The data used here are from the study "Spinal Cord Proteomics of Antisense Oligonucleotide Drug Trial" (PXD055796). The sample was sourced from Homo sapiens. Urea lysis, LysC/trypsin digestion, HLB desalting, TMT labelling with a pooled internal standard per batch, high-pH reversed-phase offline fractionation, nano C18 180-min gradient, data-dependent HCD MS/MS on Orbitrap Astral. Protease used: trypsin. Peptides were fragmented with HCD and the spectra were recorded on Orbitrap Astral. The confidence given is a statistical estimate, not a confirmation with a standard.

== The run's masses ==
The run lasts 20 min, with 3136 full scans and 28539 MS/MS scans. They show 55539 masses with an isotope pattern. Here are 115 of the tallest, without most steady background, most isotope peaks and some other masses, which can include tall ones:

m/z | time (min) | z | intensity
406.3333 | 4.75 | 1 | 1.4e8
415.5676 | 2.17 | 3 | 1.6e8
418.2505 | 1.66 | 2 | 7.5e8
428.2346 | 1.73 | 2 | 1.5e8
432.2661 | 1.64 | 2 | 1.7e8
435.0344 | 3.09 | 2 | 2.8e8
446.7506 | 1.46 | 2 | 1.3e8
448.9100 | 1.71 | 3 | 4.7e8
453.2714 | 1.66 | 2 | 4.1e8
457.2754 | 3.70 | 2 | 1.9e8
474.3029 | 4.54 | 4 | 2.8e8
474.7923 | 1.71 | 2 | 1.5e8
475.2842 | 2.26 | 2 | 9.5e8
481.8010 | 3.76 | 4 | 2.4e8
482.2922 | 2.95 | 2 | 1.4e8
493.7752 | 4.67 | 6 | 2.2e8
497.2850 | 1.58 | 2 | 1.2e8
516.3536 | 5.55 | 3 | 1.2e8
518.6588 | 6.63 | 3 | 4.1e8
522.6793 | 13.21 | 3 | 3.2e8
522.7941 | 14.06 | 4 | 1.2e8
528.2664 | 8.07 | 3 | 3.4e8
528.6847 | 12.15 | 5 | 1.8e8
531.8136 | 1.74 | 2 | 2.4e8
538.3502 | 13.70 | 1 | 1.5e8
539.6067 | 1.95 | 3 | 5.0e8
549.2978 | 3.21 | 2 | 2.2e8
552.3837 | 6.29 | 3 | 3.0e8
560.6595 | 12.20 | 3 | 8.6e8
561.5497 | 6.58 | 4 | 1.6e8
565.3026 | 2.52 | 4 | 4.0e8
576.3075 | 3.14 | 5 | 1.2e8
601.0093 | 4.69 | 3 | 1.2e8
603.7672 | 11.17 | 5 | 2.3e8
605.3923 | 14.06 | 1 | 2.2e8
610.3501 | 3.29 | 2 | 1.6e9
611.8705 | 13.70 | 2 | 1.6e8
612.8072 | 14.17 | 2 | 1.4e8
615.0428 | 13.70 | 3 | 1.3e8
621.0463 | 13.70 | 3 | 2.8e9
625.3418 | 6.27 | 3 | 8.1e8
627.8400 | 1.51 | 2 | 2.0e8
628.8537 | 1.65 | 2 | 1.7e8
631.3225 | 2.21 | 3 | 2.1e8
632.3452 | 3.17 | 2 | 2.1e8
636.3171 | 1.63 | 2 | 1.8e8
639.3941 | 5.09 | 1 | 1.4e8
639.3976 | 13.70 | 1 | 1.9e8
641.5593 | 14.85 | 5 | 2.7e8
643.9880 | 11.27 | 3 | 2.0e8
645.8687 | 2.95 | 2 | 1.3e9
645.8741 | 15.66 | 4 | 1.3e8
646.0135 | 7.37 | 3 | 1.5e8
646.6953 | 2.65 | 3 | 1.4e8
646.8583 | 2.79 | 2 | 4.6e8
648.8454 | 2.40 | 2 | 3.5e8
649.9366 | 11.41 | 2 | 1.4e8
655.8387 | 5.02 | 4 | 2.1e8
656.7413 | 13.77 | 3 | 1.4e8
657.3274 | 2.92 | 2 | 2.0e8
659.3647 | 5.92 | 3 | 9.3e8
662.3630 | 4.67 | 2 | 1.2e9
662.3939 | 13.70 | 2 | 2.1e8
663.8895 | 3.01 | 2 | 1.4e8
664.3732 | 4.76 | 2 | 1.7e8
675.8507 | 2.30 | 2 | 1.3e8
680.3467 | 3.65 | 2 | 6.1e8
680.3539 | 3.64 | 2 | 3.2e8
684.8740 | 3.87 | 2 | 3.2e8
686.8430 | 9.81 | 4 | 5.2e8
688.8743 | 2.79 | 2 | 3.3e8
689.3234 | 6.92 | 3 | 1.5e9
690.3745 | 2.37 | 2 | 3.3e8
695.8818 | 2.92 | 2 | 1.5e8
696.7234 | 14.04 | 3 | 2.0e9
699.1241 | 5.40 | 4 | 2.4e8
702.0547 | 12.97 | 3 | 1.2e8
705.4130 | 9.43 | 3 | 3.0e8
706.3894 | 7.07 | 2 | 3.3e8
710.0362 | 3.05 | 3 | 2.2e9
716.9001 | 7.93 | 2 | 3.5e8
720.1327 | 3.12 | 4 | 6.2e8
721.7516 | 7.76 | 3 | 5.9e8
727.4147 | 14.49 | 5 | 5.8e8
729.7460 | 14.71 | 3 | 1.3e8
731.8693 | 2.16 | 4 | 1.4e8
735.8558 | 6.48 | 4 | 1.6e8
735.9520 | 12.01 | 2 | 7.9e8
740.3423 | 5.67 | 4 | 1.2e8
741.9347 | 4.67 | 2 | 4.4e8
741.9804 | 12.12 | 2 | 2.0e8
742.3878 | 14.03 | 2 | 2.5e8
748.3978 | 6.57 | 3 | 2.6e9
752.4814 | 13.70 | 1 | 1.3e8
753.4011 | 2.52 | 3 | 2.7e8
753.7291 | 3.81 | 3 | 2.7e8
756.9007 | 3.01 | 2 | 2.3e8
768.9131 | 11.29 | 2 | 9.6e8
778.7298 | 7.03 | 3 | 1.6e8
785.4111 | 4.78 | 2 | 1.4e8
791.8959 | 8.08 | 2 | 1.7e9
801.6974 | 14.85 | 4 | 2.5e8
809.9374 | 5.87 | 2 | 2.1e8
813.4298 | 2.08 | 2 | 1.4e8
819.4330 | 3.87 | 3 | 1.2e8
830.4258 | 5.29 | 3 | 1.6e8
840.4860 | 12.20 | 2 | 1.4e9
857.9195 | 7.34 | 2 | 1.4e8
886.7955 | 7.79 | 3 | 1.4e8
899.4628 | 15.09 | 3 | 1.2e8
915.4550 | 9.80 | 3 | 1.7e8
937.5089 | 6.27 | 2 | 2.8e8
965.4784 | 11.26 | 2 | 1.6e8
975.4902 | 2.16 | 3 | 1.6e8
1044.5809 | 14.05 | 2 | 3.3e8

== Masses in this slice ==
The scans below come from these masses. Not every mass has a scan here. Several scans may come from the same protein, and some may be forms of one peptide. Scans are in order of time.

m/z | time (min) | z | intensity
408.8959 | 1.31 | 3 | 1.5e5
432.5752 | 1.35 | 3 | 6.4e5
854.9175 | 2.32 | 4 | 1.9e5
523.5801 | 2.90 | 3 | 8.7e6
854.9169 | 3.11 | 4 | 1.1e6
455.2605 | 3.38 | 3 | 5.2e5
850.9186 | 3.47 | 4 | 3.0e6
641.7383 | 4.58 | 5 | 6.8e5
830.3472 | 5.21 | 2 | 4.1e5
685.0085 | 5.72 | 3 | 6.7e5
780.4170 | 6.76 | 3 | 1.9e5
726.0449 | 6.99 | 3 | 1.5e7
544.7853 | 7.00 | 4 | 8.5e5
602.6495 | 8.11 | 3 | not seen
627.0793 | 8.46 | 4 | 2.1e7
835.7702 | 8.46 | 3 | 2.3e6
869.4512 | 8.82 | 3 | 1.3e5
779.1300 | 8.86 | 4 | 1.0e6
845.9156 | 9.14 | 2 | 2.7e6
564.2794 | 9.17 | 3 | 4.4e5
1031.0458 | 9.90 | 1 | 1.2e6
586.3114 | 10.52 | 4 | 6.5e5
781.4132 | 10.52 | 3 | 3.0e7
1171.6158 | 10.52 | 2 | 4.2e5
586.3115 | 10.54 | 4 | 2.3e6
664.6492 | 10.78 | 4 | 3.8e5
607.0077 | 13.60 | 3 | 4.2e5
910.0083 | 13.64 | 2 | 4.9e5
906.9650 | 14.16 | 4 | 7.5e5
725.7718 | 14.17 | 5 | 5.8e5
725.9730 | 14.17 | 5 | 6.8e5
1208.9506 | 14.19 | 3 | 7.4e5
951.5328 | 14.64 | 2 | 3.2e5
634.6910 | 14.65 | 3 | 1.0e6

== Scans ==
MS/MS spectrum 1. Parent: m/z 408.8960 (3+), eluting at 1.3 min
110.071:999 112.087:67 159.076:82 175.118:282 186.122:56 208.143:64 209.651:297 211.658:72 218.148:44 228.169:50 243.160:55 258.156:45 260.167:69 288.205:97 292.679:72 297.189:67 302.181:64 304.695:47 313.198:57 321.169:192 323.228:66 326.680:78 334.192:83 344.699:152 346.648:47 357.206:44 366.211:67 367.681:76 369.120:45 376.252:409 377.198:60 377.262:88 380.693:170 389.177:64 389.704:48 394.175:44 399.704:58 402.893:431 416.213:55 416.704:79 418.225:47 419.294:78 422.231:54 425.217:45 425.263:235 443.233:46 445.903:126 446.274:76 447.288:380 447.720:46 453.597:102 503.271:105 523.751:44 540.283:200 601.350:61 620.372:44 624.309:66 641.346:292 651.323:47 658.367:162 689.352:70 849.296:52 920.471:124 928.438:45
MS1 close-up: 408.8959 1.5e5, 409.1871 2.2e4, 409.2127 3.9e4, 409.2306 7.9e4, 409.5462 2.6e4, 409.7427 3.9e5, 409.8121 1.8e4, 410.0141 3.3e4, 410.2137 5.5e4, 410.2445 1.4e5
Peak labels: 175.118 is y1; 288.205 is y2; 425.263 is y3; 540.283 is y4; 641.346 is y5; 321.169 is y5++; 389.704 is y6++; 425.217 is y7++; 376.252 is b1; 447.288 is b2; 292.679 is b3++; 624.309 is y5-NH3; 380.693 is y6-H2O++; 416.213 is y7-H2O++; 416.704 is y7-NH3++; 334.192 is b4-H2O++; 419.294 is a2; 402.893 is precursor-H2O+++; 110.071 is imm H; 112.087 is imm R-NH3
Suggested sequence: (tmtpro)-AAHTDHLR [0.99]
From: MICOS complex subunit MIC60 (IMMT, Q16891)

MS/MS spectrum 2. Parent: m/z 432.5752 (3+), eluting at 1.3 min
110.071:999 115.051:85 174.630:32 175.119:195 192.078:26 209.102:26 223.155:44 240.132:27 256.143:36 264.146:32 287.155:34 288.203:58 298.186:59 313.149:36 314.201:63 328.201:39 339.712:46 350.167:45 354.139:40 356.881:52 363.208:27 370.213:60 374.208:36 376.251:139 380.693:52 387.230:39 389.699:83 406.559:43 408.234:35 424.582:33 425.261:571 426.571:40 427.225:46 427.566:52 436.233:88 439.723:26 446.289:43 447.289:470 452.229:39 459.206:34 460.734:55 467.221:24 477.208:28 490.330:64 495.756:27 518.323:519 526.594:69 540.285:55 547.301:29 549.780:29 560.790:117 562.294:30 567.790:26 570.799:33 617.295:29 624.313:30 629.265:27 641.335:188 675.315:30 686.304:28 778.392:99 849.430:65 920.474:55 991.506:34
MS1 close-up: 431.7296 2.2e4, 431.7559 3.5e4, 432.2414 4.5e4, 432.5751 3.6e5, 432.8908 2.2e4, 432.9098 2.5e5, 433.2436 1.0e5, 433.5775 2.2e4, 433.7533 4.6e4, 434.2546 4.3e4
Relative to scan 1, this peptide measures about 71.04 Da heavier. The peaks in common include scan 1's b1, b2, y1, y2, y3, y4, y5 and y6++. Shifted by that mass, divided by the ion's charge: scan 1's b3++ to 328.201 (b4++ here), y7++ to 460.734 (y8++ here).
Peak labels: 175.119 is y1; 288.203 is y2; 425.261 is y3; 540.285 is y4; 641.335 is y5; 778.392 is y6; 389.699 is y6++; 849.430 is y7; 920.474 is y8; 460.734 is y8++; 376.251 is b1; 447.289 is b2; 518.323 is b3; 328.201 is b4++; 436.233 is b6++; 408.234 is y3-NH3; 624.313 is y5-NH3; 380.693 is y6-H2O++; 452.229 is y8-NH3++; 427.225 is b6-H2O++; 495.756 is b7-H2O++; 490.330 is a3; 426.571 is precursor-H2O+++; 209.102 is internal-AH; 354.139 is internal-HTD; 467.221 is internal-TDHL; 110.071 is imm H
Suggested sequence: (tmtpro)-AAAHTDHLR [0.99]
From: MICOS complex subunit MIC60 (IMMT, Q16891)

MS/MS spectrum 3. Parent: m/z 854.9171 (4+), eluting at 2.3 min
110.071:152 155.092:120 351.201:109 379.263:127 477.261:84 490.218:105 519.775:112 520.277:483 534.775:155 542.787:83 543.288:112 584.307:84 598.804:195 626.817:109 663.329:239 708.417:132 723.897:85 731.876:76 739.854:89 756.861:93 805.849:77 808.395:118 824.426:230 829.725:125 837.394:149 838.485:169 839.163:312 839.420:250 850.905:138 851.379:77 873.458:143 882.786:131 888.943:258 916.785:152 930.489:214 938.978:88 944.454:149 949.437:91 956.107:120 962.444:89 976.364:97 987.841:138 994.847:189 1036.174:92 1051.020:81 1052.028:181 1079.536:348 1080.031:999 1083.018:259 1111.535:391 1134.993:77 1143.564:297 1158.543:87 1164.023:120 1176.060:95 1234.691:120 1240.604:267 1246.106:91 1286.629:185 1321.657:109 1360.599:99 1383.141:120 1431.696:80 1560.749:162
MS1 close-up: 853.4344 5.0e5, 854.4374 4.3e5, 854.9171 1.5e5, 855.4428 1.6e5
Peak labels: 756.861 is y15++; 949.437 is y19++; 1083.018 is y22++; 1111.535 is y23++; 829.725 is y25+++; 477.261 is b2; 663.329 is b4; 873.458 is b6; 930.489 is b7; 626.817 is b10++; 731.876 is b12++; 824.426 is b14++; 888.943 is b15++; 944.454 is b17-NH3++; 110.071 is imm H
Suggested sequence: (tmtpro)-GDEGPIGHQGPIGQEGAP(ox)GRP(ox)GSP(ox)GLP(ox)GMP(ox)GR [0.15]; (tmtpro)-GDEGPIGHQGPIGQEGAP(ox)GRPGSP(ox)GLP(ox)GM(ox)P(ox)GR [0.05]; (tmtpro)-GDEGPIGHQGPIGQEGAP(ox)GRP(ox)GSPGLP(ox)GM(ox)P(ox)GR [0.05]; (tmtpro)-GDEGPIGHQGPIGQEGAPGRP(ox)GSP(ox)GLP(ox)GM(ox)P(ox)GR [0.05]
From: Collagen alpha-2(IV) chain (COL4A2, P08572), if the peptide is right

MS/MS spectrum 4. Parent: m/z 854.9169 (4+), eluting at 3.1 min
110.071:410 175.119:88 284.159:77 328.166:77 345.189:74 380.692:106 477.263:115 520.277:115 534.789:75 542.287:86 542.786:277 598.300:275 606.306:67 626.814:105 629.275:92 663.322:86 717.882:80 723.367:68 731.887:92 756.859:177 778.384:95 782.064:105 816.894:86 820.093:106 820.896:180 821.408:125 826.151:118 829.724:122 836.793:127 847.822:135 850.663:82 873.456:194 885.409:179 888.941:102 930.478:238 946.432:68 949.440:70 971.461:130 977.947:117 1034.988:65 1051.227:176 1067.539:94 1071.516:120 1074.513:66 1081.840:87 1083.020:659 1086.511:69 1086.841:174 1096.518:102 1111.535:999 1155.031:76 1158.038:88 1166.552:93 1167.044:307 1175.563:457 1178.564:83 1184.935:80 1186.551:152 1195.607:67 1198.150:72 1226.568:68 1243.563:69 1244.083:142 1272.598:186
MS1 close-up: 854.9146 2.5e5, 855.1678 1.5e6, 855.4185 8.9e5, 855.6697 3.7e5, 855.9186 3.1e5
Peak labels: 175.119 is y1; 345.189 is y3; 1186.551 is y12; 756.859 is y15++; 820.896 is y17++; 885.409 is y18++; 949.440 is y19++; 977.947 is y20++; 1083.020 is y22++; 1111.535 is y23++; 1175.563 is y24++; 1244.083 is y25++; 829.724 is y25+++; 1272.598 is y26++; 477.263 is b2; 606.306 is b3; 663.322 is b4; 873.456 is b6; 930.478 is b7; 1067.539 is b8; 1195.607 is b9; 598.300 is b9++; 626.814 is b10++; 731.887 is b12++; 888.941 is b15++; 782.064 is b21+++; 328.166 is y3-NH3; 629.275 is y6-NH3; 1074.513 is y22-NH3++; 1166.552 is y24-H2O++; 1167.044 is y24-NH3++; 1178.564 is b9-NH3; 723.367 is b12-NH3++; 850.663 is precursor-NH3++++; 284.159 is internal-P(ox)GL; 110.071 is imm H
Suggested sequence: (tmtpro)-GDEGPIGHQGPIGQEGAP(ox)GRP(ox)GSP(ox)GLP(ox)GMP(ox)GR [0.60]; (tmtpro)-GDEGPIGHQGPIGQEGAP(ox)GRP(ox)GSP(ox)GLPGM(ox)P(ox)GR [0.10]
From: Collagen alpha-2(IV) chain (COL4A2, P08572), if the peptide is right

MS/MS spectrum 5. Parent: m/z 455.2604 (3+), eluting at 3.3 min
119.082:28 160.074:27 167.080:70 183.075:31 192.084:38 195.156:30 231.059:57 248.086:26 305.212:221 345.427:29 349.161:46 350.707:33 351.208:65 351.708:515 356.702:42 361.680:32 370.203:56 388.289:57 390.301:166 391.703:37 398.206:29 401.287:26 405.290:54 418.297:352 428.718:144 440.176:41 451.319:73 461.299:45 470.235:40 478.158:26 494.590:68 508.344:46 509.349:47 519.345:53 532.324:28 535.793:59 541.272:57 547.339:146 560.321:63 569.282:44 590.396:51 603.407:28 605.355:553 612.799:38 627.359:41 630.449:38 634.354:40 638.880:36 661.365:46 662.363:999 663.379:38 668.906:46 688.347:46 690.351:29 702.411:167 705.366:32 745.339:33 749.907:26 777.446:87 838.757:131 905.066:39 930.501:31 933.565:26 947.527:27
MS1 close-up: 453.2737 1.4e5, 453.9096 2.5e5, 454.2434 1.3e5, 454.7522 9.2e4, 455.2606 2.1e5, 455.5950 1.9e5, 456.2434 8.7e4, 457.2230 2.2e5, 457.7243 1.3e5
Peak labels: 451.319 is y1; 508.344 is y2; 605.355 is y3; 702.411 is y4; 351.708 is y4++; 418.297 is b1; 547.339 is b2; 662.363 is b3; 390.301 is a1; 519.345 is a2; 305.212 is whole tag
Suggested sequence: (tmtpro)-LEDPD(-h2o)GK(tmtpro) [0.90]
From: Transmembrane emp24 domain-containing protein 7 (TMED7, Q9Y3B3) (or a close relative)

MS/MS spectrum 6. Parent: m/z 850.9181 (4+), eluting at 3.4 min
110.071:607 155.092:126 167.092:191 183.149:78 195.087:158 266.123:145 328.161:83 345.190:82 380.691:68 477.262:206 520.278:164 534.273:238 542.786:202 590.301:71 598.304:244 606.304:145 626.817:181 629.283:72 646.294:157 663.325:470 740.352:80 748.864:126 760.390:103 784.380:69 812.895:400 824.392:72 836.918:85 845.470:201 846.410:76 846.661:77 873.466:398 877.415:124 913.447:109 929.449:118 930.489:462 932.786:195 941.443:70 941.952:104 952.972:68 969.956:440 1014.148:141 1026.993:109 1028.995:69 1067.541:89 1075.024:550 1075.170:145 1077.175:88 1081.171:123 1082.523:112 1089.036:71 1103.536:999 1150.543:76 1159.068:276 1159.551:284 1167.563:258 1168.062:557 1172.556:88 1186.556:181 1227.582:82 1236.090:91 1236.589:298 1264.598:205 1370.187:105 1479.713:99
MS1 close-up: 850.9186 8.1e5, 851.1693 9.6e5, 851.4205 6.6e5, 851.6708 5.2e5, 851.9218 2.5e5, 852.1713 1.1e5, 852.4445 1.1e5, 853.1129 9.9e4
Peak labels: 345.190 is y3; 646.294 is y6; 929.449 is y9; 1186.556 is y12; 748.864 is y15++; 784.380 is y16++; 812.895 is y17++; 877.415 is y18++; 941.443 is y19++; 969.956 is y20++; 1075.024 is y22++; 1103.536 is y23++; 1167.563 is y24++; 1236.090 is y25++; 824.392 is y25+++; 1264.598 is y26++; 913.447 is y28+++; 477.262 is b2; 606.304 is b3; 663.325 is b4; 873.466 is b6; 930.489 is b7; 1067.541 is b8; 534.273 is b8++; 598.304 is b9++; 626.817 is b10++; 952.972 is b17++; 328.161 is y3-NH3; 1479.713 is y15-NH3; 740.352 is y15-NH3++; 1227.582 is y25-NH3++; 845.470 is a6; 846.410 is precursor-H2O++++; 846.661 is precursor-NH3++++; 167.092 is internal-GH-CO; 195.087 is internal-GH; 266.123 is internal-HQ; 590.301 is internal-PIGHQG; 110.071 is imm H; 941.952 is y19++ M+1; 1168.062 is y24++ M+1
Suggested sequence: (tmtpro)-GDEGPIGHQGPIGQEGAPGRP(ox)GSP(ox)GLP(ox)GMP(ox)GR [0.60]; (tmtpro)-GDEGPIGHQGPIGQEGAPGRP(ox)GSP(ox)GLPGM(ox)P(ox)GR [0.10]
From: Collagen alpha-2(IV) chain (COL4A2, P08572), if the peptide is right

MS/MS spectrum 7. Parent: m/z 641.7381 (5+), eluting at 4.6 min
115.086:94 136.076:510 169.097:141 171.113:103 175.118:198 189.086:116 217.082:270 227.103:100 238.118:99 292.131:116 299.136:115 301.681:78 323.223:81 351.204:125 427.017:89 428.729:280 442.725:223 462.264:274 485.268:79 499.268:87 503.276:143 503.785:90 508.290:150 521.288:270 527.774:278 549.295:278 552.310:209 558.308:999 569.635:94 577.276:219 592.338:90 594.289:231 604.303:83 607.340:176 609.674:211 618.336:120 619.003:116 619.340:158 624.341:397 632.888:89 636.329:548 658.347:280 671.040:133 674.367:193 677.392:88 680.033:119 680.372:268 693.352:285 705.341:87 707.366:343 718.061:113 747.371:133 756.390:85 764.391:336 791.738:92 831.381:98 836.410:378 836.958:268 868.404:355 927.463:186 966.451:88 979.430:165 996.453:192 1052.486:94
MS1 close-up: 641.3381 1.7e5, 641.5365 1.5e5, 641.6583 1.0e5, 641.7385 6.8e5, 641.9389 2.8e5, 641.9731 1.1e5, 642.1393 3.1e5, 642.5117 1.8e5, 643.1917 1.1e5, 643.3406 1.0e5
Peak labels: 175.118 is y1; 462.264 is y4; 549.295 is y5; 636.329 is y6; 707.366 is y7; 836.410 is y8; 1052.486 is y10; 674.367 is y17+++; 521.288 is b2; 658.347 is b3; 442.725 is b5++; 499.268 is b6++; 527.774 is b7++; 836.958 is b10++; 558.308 is b10+++; 624.341 is b12+++; 680.372 is b14+++; 718.061 is b15+++; 503.276 is b2-H2O; 169.097 is internal-PA; 171.113 is internal-IG; 189.086 is internal-SE-CO; 217.082 is internal-SE; 227.103 is internal-PE
Suggested sequence: (tmtpro)-TDHPEIGEGK(tmtpro)PTPALSEEASSSSIR selected as M+1 [0.99]
From: MICOS complex subunit MIC60 (IMMT, Q16891)

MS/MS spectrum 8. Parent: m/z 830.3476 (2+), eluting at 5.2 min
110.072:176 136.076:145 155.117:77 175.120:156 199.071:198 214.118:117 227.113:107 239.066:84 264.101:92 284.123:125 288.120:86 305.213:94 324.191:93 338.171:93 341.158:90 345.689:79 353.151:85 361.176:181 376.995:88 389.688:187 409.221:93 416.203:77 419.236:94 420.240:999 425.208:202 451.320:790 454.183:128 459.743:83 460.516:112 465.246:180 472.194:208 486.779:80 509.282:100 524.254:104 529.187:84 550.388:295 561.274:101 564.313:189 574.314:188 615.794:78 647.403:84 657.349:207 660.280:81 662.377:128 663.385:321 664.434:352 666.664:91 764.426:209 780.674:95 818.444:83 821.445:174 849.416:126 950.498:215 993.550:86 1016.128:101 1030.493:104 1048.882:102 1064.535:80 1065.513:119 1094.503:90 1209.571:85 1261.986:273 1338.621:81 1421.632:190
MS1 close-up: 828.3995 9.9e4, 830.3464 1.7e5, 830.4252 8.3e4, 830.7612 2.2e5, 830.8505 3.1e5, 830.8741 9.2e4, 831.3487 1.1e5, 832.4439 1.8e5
Peak labels: 264.101 is y3; 420.240 is b1; 574.314 is b3; 849.416 is b6; 657.349 is b4-CH4SO; 1030.493 is b9-CH4SO; 305.213 is whole tag
Suggested sequence: (tmtpro)-DPGM(ox)GAMGGMGGGMGG [0.80]
From: 60 kDa heat shock protein, mitochondrial (HSPD1, P10809), if the peptide is right

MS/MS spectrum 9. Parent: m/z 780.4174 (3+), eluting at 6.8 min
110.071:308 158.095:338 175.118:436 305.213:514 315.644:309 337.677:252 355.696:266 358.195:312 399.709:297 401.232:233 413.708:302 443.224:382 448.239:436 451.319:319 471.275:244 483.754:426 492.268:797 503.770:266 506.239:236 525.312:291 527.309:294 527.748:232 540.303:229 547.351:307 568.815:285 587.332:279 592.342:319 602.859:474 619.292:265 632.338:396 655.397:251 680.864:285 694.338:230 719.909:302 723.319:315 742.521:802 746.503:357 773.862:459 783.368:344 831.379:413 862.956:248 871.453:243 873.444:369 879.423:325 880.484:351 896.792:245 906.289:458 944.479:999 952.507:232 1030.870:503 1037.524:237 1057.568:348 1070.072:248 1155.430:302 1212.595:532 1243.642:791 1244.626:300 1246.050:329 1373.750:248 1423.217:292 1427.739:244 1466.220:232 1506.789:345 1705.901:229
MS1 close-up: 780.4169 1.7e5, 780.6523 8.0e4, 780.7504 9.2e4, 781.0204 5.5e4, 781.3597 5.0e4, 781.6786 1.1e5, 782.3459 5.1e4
Peak labels: 175.118 is y1; 873.444 is y7; 944.479 is y8; 1057.568 is y9; 1243.642 is y11; 1427.739 is y13; 492.268 is b6++; 158.095 is y1-NH3; 448.239 is b5-NH3++; 483.754 is b6-NH3++; 540.303 is b7-NH3++; 568.815 is b8-NH3++; 1705.901 is b13-H2O; 110.071 is imm H; 305.213 is whole tag
Suggested sequence: (tmtpro)-QRHGQ(deam)ALGELAEQLEQAR [0.30]; (tmtpro)-QR(cit)HGQALGELAEQLEQAR [0.20]; (tmtpro)-Q(deam)RHGQALGELAEQLEQAR [0.10]
From: Myosin-14 (MYH14, Q7Z406), if the peptide is right

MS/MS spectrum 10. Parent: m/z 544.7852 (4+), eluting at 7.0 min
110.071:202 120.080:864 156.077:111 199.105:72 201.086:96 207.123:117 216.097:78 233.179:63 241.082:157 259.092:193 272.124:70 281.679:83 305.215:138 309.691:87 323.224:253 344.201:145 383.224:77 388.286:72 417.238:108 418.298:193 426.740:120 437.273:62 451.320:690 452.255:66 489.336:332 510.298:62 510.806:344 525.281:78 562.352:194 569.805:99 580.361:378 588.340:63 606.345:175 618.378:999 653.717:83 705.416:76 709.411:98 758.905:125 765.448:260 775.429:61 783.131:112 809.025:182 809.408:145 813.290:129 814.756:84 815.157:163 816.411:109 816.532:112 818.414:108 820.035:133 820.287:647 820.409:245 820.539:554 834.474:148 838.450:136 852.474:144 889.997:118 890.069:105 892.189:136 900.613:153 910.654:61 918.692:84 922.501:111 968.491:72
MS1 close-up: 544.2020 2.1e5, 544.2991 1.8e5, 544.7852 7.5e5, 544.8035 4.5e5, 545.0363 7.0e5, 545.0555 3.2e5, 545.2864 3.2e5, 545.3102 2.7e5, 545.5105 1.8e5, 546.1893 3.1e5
Peak labels: 451.320 is y1; 580.361 is y2; 709.411 is y3; 838.450 is y4; 418.298 is b1; 489.336 is b2; 618.378 is b3; 765.448 is b4; 852.474 is b5; 562.352 is y2-H2O; 281.679 is y2-H2O++; 834.474 is b5-H2O; 272.124 is internal-AAE; 120.080 is imm F; 305.215 is whole tag
Suggested sequence: (tmtpro)-LAEFSSQAAEEEEK(tmtpro) [0.99]
From: Myosin-14 (MYH14, Q7Z406)

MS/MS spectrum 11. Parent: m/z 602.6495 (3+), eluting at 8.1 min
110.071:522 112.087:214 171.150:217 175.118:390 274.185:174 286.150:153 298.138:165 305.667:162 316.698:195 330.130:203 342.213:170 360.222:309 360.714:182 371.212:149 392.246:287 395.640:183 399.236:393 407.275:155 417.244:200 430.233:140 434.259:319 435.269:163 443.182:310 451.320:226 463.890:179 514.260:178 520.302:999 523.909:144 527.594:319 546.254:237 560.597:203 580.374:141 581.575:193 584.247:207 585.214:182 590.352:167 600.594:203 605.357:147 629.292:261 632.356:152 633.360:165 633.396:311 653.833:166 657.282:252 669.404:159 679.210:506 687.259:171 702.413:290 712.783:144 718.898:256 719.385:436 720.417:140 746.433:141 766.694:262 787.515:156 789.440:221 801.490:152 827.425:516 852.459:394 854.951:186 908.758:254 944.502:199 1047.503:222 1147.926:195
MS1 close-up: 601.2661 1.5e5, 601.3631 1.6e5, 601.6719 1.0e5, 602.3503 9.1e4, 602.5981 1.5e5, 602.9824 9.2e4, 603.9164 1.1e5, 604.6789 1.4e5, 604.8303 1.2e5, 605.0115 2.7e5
Peak labels: 175.118 is y1; 286.150 is y2; 399.236 is y3; 514.260 is y4; 629.292 is y5; 827.425 is y7; 392.246 is b1; 520.302 is b2; 633.396 is b3; 720.417 is b4; 702.413 is b4-H2O; 330.130 is internal-VDD; 112.087 is imm R-NH3
Suggested sequence: (tmtpro)-SQLSC(cam)VVVDDIE(-h2o)R [0.70]; (tmtpro)-SQLSC(cam)VVVDD(-h2o)IER [0.20]
From: Vesicle-fusing ATPase (NSF, P46459)

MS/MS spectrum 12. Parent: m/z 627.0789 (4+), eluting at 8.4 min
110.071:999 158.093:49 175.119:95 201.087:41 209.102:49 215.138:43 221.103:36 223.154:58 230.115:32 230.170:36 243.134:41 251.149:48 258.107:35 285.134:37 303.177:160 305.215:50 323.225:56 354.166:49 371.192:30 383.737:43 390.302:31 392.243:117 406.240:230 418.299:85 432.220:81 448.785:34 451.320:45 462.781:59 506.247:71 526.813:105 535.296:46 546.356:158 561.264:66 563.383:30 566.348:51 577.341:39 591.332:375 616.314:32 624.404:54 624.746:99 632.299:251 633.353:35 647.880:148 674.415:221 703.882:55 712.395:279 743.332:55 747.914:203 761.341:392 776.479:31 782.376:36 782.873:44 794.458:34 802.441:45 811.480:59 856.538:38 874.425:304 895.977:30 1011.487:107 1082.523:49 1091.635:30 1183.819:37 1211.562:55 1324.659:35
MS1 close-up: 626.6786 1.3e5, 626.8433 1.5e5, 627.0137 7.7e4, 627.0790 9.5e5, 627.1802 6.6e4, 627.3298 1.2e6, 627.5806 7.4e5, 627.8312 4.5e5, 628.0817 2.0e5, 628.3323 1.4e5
Peak labels: 175.119 is y1; 303.177 is y3; 432.220 is y4; 561.264 is y5; 632.299 is y6; 761.341 is y7; 874.425 is y8; 1011.487 is y9; 506.247 is y9++; 1082.523 is y10; 1211.562 is y11; 1324.659 is y12; 418.299 is b1; 546.356 is b2; 674.415 is b3; 811.480 is b4; 406.240 is b4++; 462.781 is b5++; 526.813 is b6++; 591.332 is b7++; 647.880 is b8++; 712.395 is b9++; 747.914 is b10++; 158.093 is y1-NH3; 743.332 is y7-H2O; 782.376 is y14-H2O++; 703.882 is b9-NH3++; 390.302 is a1; 201.087 is internal-EA; 209.102 is internal-AH; 215.138 is internal-EL-CO; 223.154 is internal-HI-CO; 230.115 is internal-QE-CO; 243.134 is internal-EL; 251.149 is internal-HI; 258.107 is internal-QE; 371.192 is internal-IQE; 110.071 is imm H; 305.215 is whole tag; 782.873 is y14-H2O++ M+1
Suggested sequence: (tmtpro)-LQQHIQELEAHLEAEEGAR [0.99]
From: Myosin-14 (MYH14, Q7Z406)

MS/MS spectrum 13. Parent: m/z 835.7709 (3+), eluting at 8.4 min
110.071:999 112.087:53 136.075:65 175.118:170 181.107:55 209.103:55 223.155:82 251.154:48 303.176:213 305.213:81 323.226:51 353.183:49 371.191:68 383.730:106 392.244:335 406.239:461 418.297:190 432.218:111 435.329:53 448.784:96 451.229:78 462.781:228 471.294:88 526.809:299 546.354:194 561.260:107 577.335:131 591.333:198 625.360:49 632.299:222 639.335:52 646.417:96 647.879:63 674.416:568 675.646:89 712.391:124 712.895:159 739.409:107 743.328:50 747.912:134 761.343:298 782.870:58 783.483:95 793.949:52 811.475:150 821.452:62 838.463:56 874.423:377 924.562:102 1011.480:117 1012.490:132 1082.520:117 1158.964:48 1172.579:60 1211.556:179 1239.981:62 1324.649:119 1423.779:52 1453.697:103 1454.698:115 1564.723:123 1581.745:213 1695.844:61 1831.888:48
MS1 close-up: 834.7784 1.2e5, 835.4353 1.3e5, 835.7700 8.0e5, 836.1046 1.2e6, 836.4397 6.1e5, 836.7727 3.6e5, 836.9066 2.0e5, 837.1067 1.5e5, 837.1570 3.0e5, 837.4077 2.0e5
The same neutral mass as scan 12, in a different charge state and at about the same time. Shared peaks include that scan's y5, y6, y7, y8, y9, y10, y11 and y12.
Peak labels: 175.118 is y1; 303.176 is y3; 432.218 is y4; 561.260 is y5; 632.299 is y6; 761.343 is y7; 874.423 is y8; 1011.480 is y9; 1082.520 is y10; 1211.556 is y11; 1324.649 is y12; 1453.697 is y13; 1581.745 is y14; 1831.888 is y16; 418.297 is b1; 546.354 is b2; 674.416 is b3; 811.475 is b4; 406.239 is b4++; 924.562 is b5; 462.781 is b5++; 526.809 is b6++; 591.333 is b7++; 647.879 is b8++; 1423.779 is b9; 712.391 is b9++; 747.912 is b10++; 743.328 is y7-H2O; 1564.723 is y14-NH3; 782.870 is y14-NH3++; 646.417 is a3; 181.107 is internal-AH-CO; 209.103 is internal-AH; 353.183 is internal-IQE-H2O; 371.191 is internal-IQE; 451.229 is internal-LEAH; 110.071 is imm H; 112.087 is imm R-NH3; 305.213 is whole tag; 712.895 is b9++ M+1; 1012.490 is y9 M+1; 1454.698 is y13 M+1
Suggested sequence: (tmtpro)-LQQHIQELEAHLEAEEGAR [0.99]
From: Myosin-14 (MYH14, Q7Z406)

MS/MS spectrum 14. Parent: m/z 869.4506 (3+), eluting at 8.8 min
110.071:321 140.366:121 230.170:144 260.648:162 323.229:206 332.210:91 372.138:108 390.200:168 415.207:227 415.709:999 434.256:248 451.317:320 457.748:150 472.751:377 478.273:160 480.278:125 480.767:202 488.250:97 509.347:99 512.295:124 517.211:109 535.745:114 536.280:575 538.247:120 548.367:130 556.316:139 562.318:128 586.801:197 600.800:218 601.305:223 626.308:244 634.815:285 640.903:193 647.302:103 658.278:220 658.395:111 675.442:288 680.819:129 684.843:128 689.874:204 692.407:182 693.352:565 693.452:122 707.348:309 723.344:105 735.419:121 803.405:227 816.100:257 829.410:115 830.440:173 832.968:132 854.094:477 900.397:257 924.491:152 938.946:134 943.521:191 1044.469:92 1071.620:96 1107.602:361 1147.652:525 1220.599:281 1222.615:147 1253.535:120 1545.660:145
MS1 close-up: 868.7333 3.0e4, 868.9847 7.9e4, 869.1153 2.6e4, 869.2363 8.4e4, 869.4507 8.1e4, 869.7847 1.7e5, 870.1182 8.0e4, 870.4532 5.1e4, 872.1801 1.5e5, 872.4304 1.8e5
Peak labels: 451.317 is y1; 693.452 is y3; 1147.652 is y7; 434.256 is b1; 562.318 is b3; 693.352 is b4; 415.709 is b5++; 536.280 is b7++; 600.800 is b8++; 680.819 is b9++; 675.442 is y3-H2O; 110.071 is imm H; 601.305 is b8++ M+1
Suggested sequence: (tmtpro)-EGAMHIQEC(cam)VPEDLELK(tmtpro) [0.99]
From: Lambda-crystallin homolog (CRYL1, Q9Y2S2)

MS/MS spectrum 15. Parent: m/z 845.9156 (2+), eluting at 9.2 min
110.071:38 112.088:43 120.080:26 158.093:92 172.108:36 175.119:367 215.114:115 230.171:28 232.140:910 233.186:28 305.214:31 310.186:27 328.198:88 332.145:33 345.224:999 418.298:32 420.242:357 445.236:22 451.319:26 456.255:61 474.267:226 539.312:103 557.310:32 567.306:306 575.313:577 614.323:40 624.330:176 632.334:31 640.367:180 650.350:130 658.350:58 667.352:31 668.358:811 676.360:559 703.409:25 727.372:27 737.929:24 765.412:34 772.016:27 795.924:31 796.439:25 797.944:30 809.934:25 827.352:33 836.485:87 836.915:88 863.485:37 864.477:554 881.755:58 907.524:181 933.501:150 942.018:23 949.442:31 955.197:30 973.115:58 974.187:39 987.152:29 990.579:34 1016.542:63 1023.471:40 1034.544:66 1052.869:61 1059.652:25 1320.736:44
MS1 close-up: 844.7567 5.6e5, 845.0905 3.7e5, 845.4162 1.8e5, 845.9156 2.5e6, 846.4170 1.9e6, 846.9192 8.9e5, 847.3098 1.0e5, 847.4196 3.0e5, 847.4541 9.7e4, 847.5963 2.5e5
Peak labels: 175.119 is y1; 232.140 is y2; 345.224 is y3; 474.267 is y4; 575.313 is y5; 676.360 is y6; 827.352 is y7; 1023.471 is y9; 420.242 is b1; 567.306 is b2; 668.358 is b3; 765.412 is b4; 864.477 is b5; 158.093 is y1-NH3; 215.114 is y2-NH3; 328.198 is y3-NH3; 456.255 is y4-H2O; 557.310 is y5-H2O; 658.350 is y6-H2O; 650.350 is b3-H2O; 539.312 is a2; 640.367 is a3; 836.485 is a5; 836.915 is precursor-H2O++; 332.145 is internal-TTE; 112.088 is imm R-NH3; 120.080 is imm F; 305.214 is whole tag
Suggested sequence: (tmtpro)-DFTPVC(triox)TTELGR [0.90]
From: Peroxiredoxin-6 (PRDX6, P30041)

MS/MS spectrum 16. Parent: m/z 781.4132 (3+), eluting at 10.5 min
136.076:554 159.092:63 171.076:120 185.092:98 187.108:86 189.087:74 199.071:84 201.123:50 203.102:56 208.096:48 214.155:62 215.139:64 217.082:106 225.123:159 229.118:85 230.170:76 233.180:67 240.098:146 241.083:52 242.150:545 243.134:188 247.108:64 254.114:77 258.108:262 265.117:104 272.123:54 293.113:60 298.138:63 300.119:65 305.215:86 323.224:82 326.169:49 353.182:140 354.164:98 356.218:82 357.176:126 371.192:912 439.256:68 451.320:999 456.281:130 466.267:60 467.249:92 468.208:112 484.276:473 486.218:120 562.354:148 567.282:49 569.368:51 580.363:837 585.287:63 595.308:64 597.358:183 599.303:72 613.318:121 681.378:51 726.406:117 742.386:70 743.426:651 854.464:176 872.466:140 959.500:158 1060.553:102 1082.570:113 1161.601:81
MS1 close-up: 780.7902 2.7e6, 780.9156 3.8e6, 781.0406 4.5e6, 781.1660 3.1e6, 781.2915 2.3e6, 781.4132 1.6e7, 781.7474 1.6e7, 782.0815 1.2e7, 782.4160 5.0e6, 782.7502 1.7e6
Peak labels: 451.320 is y1; 580.363 is y2; 743.426 is y3; 872.466 is y4; 959.500 is y5; 1060.553 is y6; 1161.601 is y7; 242.150 is b2; 371.192 is b3; 484.276 is b4; 597.358 is b5; 726.406 is b6; 854.464 is b7; 1082.570 is b9; 562.354 is y2-H2O; 225.123 is b2-NH3; 353.182 is b3-H2O; 354.164 is b3-NH3; 466.267 is b4-H2O; 467.249 is b4-NH3; 214.155 is a2; 456.281 is a4; 569.368 is a5; 171.076 is internal-TS-H2O; 185.092 is internal-TT-H2O; 189.087 is internal-TS; 199.071 is internal-SE-H2O; 201.123 is internal-VT; 203.102 is internal-TT; 215.139 is internal-EI-CO; 217.082 is internal-SE; 229.118 is internal-LD; 240.098 is internal-QE-H2O; 243.134 is internal-EI; 258.108 is internal-QE; 265.117 is internal-EY-CO; 293.113 is internal-EY; 356.218 is internal-EII; 357.176 is internal-QLD; 486.218 is internal-EQLD; 136.076 is imm Y; 305.215 is whole tag
Suggested sequence: IQEIIEQLDVTTSEYEK(tmtpro) [0.99]
From: 60 kDa heat shock protein, mitochondrial (HSPD1, P10809)

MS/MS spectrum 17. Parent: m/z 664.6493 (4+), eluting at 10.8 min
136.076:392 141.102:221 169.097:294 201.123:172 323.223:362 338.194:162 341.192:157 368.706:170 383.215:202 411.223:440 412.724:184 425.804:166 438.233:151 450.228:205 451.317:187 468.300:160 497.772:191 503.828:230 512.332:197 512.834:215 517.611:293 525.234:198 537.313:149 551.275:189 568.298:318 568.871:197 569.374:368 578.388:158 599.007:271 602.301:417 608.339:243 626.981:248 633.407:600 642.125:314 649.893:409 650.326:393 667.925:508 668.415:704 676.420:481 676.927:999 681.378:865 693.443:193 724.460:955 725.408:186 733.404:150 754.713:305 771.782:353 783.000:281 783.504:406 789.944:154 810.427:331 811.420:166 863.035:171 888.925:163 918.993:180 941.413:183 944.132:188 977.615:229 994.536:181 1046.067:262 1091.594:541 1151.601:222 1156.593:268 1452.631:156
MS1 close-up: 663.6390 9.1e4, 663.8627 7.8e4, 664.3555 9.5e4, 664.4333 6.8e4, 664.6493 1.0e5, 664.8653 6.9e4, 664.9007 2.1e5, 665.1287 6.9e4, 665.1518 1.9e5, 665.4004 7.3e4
Peak labels: 383.215 is y3; 568.298 is y5; 681.378 is y6; 341.192 is y6++; 810.427 is y7; 994.536 is y9; 497.772 is y9++; 1091.594 is y10; 425.804 is b2++; 512.834 is b4++; 569.374 is b5++; 633.407 is b6++; 676.927 is b7++; 783.000 is b9++; 551.275 is y5-NH3; 503.828 is b4-H2O++; 667.925 is b7-H2O++; 668.415 is b7-NH3++; 724.460 is b8-H2O++; 141.102 is internal-PA-CO; 169.097 is internal-PA; 201.123 is internal-IS; 411.223 is internal-PALE; 783.504 is b9++ M+1
Suggested sequence: (tmtpro)-K(tmtpro)ISSIQSIVPALEIANAHR [0.99]
From: 60 kDa heat shock protein, mitochondrial (HSPD1, P10809)

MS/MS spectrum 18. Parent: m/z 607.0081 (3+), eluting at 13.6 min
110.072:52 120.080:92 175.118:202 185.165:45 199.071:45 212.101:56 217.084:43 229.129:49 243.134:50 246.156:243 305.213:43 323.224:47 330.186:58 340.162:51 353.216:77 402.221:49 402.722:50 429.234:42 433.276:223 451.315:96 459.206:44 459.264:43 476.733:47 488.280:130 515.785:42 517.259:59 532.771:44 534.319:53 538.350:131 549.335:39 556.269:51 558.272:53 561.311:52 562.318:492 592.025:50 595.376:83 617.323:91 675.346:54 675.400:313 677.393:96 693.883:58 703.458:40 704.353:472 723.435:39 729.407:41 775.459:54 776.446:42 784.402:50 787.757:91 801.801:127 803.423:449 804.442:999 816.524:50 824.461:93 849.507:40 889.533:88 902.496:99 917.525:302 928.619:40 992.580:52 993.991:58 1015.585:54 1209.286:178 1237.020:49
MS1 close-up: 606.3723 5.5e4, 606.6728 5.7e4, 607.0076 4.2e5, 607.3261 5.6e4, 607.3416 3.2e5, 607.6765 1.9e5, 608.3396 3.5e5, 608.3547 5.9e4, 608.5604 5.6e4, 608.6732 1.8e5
Peak labels: 175.118 is y1; 246.156 is y2; 488.280 is y4; 617.323 is y5; 704.353 is y6; 803.423 is y7; 402.221 is y7++; 902.496 is y8; 1015.585 is y9; 693.883 is y12++; 433.276 is b1; 562.318 is b2; 675.400 is b3; 804.442 is b4; 917.525 is b5; 229.129 is y2-NH3; 534.319 is a2; 776.446 is a4; 889.533 is a5; 199.071 is internal-SE-H2O; 217.084 is internal-SE; 243.134 is internal-EL; 429.234 is internal-VSEL; 459.206 is internal-SELE; 305.213 is whole tag; 402.722 is y7++ M+1
Suggested sequence: (tmtpro)-QELELVVSELEAR [0.99]
From: Myosin-14 (MYH14, Q7Z406)

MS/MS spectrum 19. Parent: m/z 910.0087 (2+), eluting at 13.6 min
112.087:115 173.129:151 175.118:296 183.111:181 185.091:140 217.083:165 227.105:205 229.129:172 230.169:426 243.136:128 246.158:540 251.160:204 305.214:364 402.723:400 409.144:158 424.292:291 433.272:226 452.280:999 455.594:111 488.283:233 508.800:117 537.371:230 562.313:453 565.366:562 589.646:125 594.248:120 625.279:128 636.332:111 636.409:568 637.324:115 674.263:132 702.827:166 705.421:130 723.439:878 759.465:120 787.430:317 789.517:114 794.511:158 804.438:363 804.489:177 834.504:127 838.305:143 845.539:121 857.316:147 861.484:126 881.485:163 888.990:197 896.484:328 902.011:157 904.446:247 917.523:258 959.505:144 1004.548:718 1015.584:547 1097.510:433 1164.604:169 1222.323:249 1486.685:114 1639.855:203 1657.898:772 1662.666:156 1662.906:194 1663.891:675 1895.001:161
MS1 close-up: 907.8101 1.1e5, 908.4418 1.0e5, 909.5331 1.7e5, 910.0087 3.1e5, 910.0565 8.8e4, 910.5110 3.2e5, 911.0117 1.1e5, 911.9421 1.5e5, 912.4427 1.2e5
The same neutral mass as scan 18, in a different charge state and at about the same time. Shared peaks include scan 18's b1, b2, b4, b5, y1, y2, y4 and y9.
Peak labels: 175.118 is y1; 246.158 is y2; 488.283 is y4; 1015.584 is y9; 433.272 is b1; 562.313 is b2; 804.438 is b4; 917.523 is b5; 229.129 is y2-NH3; 112.087 is imm R-NH3; 305.214 is whole tag
Suggested sequence: (tmtpro)-QELELVVSELEAR [0.99]
From: Myosin-14 (MYH14, Q7Z406)

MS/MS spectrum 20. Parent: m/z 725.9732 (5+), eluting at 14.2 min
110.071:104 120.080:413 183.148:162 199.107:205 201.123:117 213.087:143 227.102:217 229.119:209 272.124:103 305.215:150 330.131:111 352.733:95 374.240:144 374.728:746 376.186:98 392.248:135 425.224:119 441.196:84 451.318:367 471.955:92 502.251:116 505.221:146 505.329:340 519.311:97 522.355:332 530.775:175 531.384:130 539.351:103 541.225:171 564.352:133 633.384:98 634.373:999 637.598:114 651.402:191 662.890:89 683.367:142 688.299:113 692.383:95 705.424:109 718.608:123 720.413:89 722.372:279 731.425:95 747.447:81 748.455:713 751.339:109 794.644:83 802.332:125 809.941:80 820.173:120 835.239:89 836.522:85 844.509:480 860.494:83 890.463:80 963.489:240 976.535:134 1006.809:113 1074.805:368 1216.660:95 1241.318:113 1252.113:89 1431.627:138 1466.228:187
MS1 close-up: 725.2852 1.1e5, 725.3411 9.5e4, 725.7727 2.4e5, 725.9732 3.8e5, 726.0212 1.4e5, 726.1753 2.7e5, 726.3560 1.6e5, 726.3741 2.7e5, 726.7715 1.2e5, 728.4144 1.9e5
Peak labels: 451.318 is y1; 522.355 is y2; 651.402 is y3; 748.455 is y4; 374.728 is y4++; 392.248 is b1; 505.329 is b2; 634.373 is b3; 731.425 is b4; 844.509 is b5; 633.384 is y3-H2O; 722.372 is precursor-NH3^5; 199.107 is internal-EP-CO; 201.123 is internal-VE-CO; 213.087 is internal-PD; 227.102 is internal-EP; 229.119 is internal-VE; 272.124 is internal-PSS; 330.131 is internal-EEA; 376.186 is internal-EFV; 541.225 is internal-PSSGPD; 120.080 is imm F; 305.215 is whole tag
Suggested sequence: (tmtpro)-SLEPLPSSGPDFGGLGEEAEFVEVEPEAK(tmtpro) selected as M+1 [0.90]
From: Sorting and assembly machinery component 50 homolog (SAMM50, Q9Y512)

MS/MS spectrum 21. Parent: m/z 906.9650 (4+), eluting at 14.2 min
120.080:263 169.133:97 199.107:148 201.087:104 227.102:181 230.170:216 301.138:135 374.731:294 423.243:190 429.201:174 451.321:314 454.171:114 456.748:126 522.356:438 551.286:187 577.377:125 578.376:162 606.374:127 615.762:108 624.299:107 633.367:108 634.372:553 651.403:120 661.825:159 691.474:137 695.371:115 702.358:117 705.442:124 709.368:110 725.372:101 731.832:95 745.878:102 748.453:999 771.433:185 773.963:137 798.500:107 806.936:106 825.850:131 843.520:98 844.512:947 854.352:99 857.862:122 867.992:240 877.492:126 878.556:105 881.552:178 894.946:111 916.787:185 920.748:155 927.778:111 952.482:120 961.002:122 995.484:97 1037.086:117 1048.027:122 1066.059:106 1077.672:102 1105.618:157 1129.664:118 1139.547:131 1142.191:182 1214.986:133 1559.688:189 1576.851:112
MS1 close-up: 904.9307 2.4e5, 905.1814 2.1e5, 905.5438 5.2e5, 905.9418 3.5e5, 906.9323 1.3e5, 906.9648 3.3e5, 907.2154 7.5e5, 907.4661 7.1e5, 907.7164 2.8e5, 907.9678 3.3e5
Peak labels: 451.321 is y1; 522.356 is y2; 651.403 is y3; 748.453 is y4; 374.731 is y4++; 877.492 is y5; 1105.618 is y7; 634.372 is b3; 844.512 is b5; 606.374 is a3; 429.201 is internal-LGEE; 120.080 is imm F
Suggested sequence: (tmtpro)-SLEPLPSSGPDFGGLGEEAEFVEVEPEAK(tmtpro) [0.90]
From: Sorting and assembly machinery component 50 homolog (SAMM50, Q9Y512)

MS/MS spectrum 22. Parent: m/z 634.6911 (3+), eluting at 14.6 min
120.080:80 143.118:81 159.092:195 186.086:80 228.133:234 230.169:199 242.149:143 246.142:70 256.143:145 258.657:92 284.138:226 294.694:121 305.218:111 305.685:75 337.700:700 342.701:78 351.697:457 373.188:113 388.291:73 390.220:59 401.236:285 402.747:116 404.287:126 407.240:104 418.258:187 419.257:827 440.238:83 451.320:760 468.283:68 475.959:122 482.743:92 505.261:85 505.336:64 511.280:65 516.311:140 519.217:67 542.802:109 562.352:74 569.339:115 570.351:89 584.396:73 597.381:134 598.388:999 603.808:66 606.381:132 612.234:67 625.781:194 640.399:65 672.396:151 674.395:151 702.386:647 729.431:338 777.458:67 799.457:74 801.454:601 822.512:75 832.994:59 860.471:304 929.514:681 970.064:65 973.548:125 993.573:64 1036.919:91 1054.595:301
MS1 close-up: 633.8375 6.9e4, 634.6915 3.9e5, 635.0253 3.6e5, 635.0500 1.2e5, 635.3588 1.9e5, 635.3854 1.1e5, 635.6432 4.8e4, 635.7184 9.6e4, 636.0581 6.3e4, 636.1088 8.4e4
Peak labels: 451.320 is y1; 598.388 is y2; 729.431 is y3; 860.471 is y4; 973.548 is y5; 419.257 is b1; 516.311 is b2; 702.386 is b3; 801.454 is b4; 929.514 is b5; 542.802 is y6-NH3++; 674.395 is a3; 228.133 is internal-VQ; 242.149 is internal-QI; 256.143 is internal-PW-CO; 284.138 is internal-PW; 373.188 is internal-QIM; 120.080 is imm F; 159.092 is imm W
Suggested sequence: (tmtpro)-NPWVQIMMFK(tmtpro) [0.99]
From: Small ribosomal subunit protein mS25 (MRPS25, P82663)

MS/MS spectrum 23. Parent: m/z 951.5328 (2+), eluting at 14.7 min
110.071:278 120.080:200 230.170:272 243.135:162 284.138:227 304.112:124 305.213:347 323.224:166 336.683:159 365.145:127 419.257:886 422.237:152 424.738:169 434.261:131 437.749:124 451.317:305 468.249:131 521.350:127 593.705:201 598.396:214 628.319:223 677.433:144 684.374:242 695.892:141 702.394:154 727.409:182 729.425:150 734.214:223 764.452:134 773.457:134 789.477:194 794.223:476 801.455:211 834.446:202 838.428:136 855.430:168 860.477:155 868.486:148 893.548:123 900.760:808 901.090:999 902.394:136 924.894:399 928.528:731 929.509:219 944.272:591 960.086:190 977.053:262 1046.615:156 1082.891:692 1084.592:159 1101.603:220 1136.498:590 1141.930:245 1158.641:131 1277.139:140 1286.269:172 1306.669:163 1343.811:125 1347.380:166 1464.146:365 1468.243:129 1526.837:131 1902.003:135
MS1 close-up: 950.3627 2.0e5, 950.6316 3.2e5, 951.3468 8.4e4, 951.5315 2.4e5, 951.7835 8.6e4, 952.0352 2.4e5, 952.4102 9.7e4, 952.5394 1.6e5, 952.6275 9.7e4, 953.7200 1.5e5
The same neutral mass as scan 22, at another charge and at about the same time. The peaks in common include that scan's b1, b3, b4, b5, y1, y2, y3 and y4.
Peak labels: 451.317 is y1; 598.396 is y2; 729.425 is y3; 860.477 is y4; 1101.603 is y6; 419.257 is b1; 702.394 is b3; 801.455 is b4; 929.509 is b5; 1084.592 is y6-NH3; 684.374 is b3-H2O; 773.457 is a4; 120.080 is imm F; 305.213 is whole tag
Suggested sequence: (tmtpro)-NPWVQIMMFK(tmtpro) [0.99]
From: Small ribosomal subunit protein mS25 (MRPS25, P82663)

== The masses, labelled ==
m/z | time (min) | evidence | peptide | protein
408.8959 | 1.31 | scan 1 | (tmtpro)-AAHTDHLR | IMMT
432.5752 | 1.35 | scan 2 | (tmtpro)-AAAHTDHLR | IMMT
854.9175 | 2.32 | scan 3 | (tmtpro)-GDEGPIGHQGPIGQEGAP(ox)GRP(ox)GSP(ox)GLP(ox)GMP(ox)GR (only a guess) | COL4A2, if the peptide is right
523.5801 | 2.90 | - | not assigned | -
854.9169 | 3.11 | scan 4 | (tmtpro)-GDEGPIGHQGPIGQEGAP(ox)GRP(ox)GSP(ox)GLP(ox)GMP(ox)GR (uncertain) | COL4A2, if the peptide is right
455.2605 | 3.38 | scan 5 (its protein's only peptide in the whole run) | (tmtpro)-LEDPD(-h2o)GK(tmtpro) | TMED7 (or a close relative) (rests on one peptide)
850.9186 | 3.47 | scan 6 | (tmtpro)-GDEGPIGHQGPIGQEGAPGRP(ox)GSP(ox)GLP(ox)GMP(ox)GR (uncertain) | COL4A2, if the peptide is right
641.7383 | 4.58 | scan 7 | (tmtpro)-TDHPEIGEGK(tmtpro)PTPALSEEASSSSIR selected as M+1 | IMMT
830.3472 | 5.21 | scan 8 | (tmtpro)-DPGM(ox)GAMGGMGGGMGG (uncertain) | HSPD1, if the peptide is right
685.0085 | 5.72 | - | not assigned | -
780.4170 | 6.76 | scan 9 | (tmtpro)-QRHGQ(deam)ALGELAEQLEQAR (only a guess) | MYH14, if the peptide is right
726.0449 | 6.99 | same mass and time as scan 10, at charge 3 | (tmtpro)-LAEFSSQAAEEEEK(tmtpro) | MYH14
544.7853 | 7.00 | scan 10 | (tmtpro)-LAEFSSQAAEEEEK(tmtpro) | MYH14
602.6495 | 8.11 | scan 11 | (tmtpro)-SQLSC(cam)VVVDDIE(-h2o)R (site uncertain) | NSF
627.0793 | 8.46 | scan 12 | (tmtpro)-LQQHIQELEAHLEAEEGAR | MYH14
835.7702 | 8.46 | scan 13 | (tmtpro)-LQQHIQELEAHLEAEEGAR | MYH14
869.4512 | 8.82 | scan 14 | (tmtpro)-EGAMHIQEC(cam)VPEDLELK(tmtpro) | CRYL1
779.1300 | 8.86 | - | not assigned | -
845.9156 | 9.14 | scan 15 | (tmtpro)-DFTPVC(triox)TTELGR | PRDX6
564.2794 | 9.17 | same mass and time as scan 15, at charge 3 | (tmtpro)-DFTPVC(triox)TTELGR | PRDX6
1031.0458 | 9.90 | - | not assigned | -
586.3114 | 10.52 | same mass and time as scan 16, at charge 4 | IQEIIEQLDVTTSEYEK(tmtpro) | HSPD1
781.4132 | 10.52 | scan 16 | IQEIIEQLDVTTSEYEK(tmtpro) | HSPD1
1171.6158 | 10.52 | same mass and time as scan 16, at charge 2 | IQEIIEQLDVTTSEYEK(tmtpro) | HSPD1
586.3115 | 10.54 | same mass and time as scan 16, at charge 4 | IQEIIEQLDVTTSEYEK(tmtpro) | HSPD1
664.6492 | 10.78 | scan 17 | (tmtpro)-K(tmtpro)ISSIQSIVPALEIANAHR | HSPD1
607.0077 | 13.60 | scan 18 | (tmtpro)-QELELVVSELEAR | MYH14
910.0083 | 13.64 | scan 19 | (tmtpro)-QELELVVSELEAR | MYH14
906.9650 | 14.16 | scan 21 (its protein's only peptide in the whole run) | (tmtpro)-SLEPLPSSGPDFGGLGEEAEFVEVEPEAK(tmtpro) | SAMM50 (rests on one peptide)
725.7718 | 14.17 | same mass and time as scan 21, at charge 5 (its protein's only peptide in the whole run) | (tmtpro)-SLEPLPSSGPDFGGLGEEAEFVEVEPEAK(tmtpro) | SAMM50 (rests on one peptide)
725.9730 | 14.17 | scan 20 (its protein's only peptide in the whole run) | (tmtpro)-SLEPLPSSGPDFGGLGEEAEFVEVEPEAK(tmtpro) selected as M+1 | SAMM50 (rests on one peptide)
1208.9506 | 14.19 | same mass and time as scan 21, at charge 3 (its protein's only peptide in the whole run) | (tmtpro)-SLEPLPSSGPDFGGLGEEAEFVEVEPEAK(tmtpro) | SAMM50 (rests on one peptide)
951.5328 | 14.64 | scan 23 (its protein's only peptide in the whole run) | (tmtpro)-NPWVQIMMFK(tmtpro) | MRPS25 (rests on one peptide)
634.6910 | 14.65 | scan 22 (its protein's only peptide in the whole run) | (tmtpro)-NPWVQIMMFK(tmtpro) | MRPS25 (rests on one peptide)

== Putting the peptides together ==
- Scans 1, 2 and 7: 3 peptides of MICOS complex subunit MIC60 (IMMT, Q16891). These scans cover residues 171-195 and 487-495 of its 758 residues.
- Scans 10, 12, 13, 18 and 19: 3 peptides of Myosin-14 (MYH14, Q7Z406). These scans cover residues 935-947, 965-983 and 1025-1038 of its 1995 residues. Scan 9 may belong here too.
- Scans 16 and 17: 2 peptides of 60 kDa heat shock protein, mitochondrial (HSPD1, P10809). These scans cover residues 250-268 and 371-387 of its 573 residues. Scan 8 may belong here too.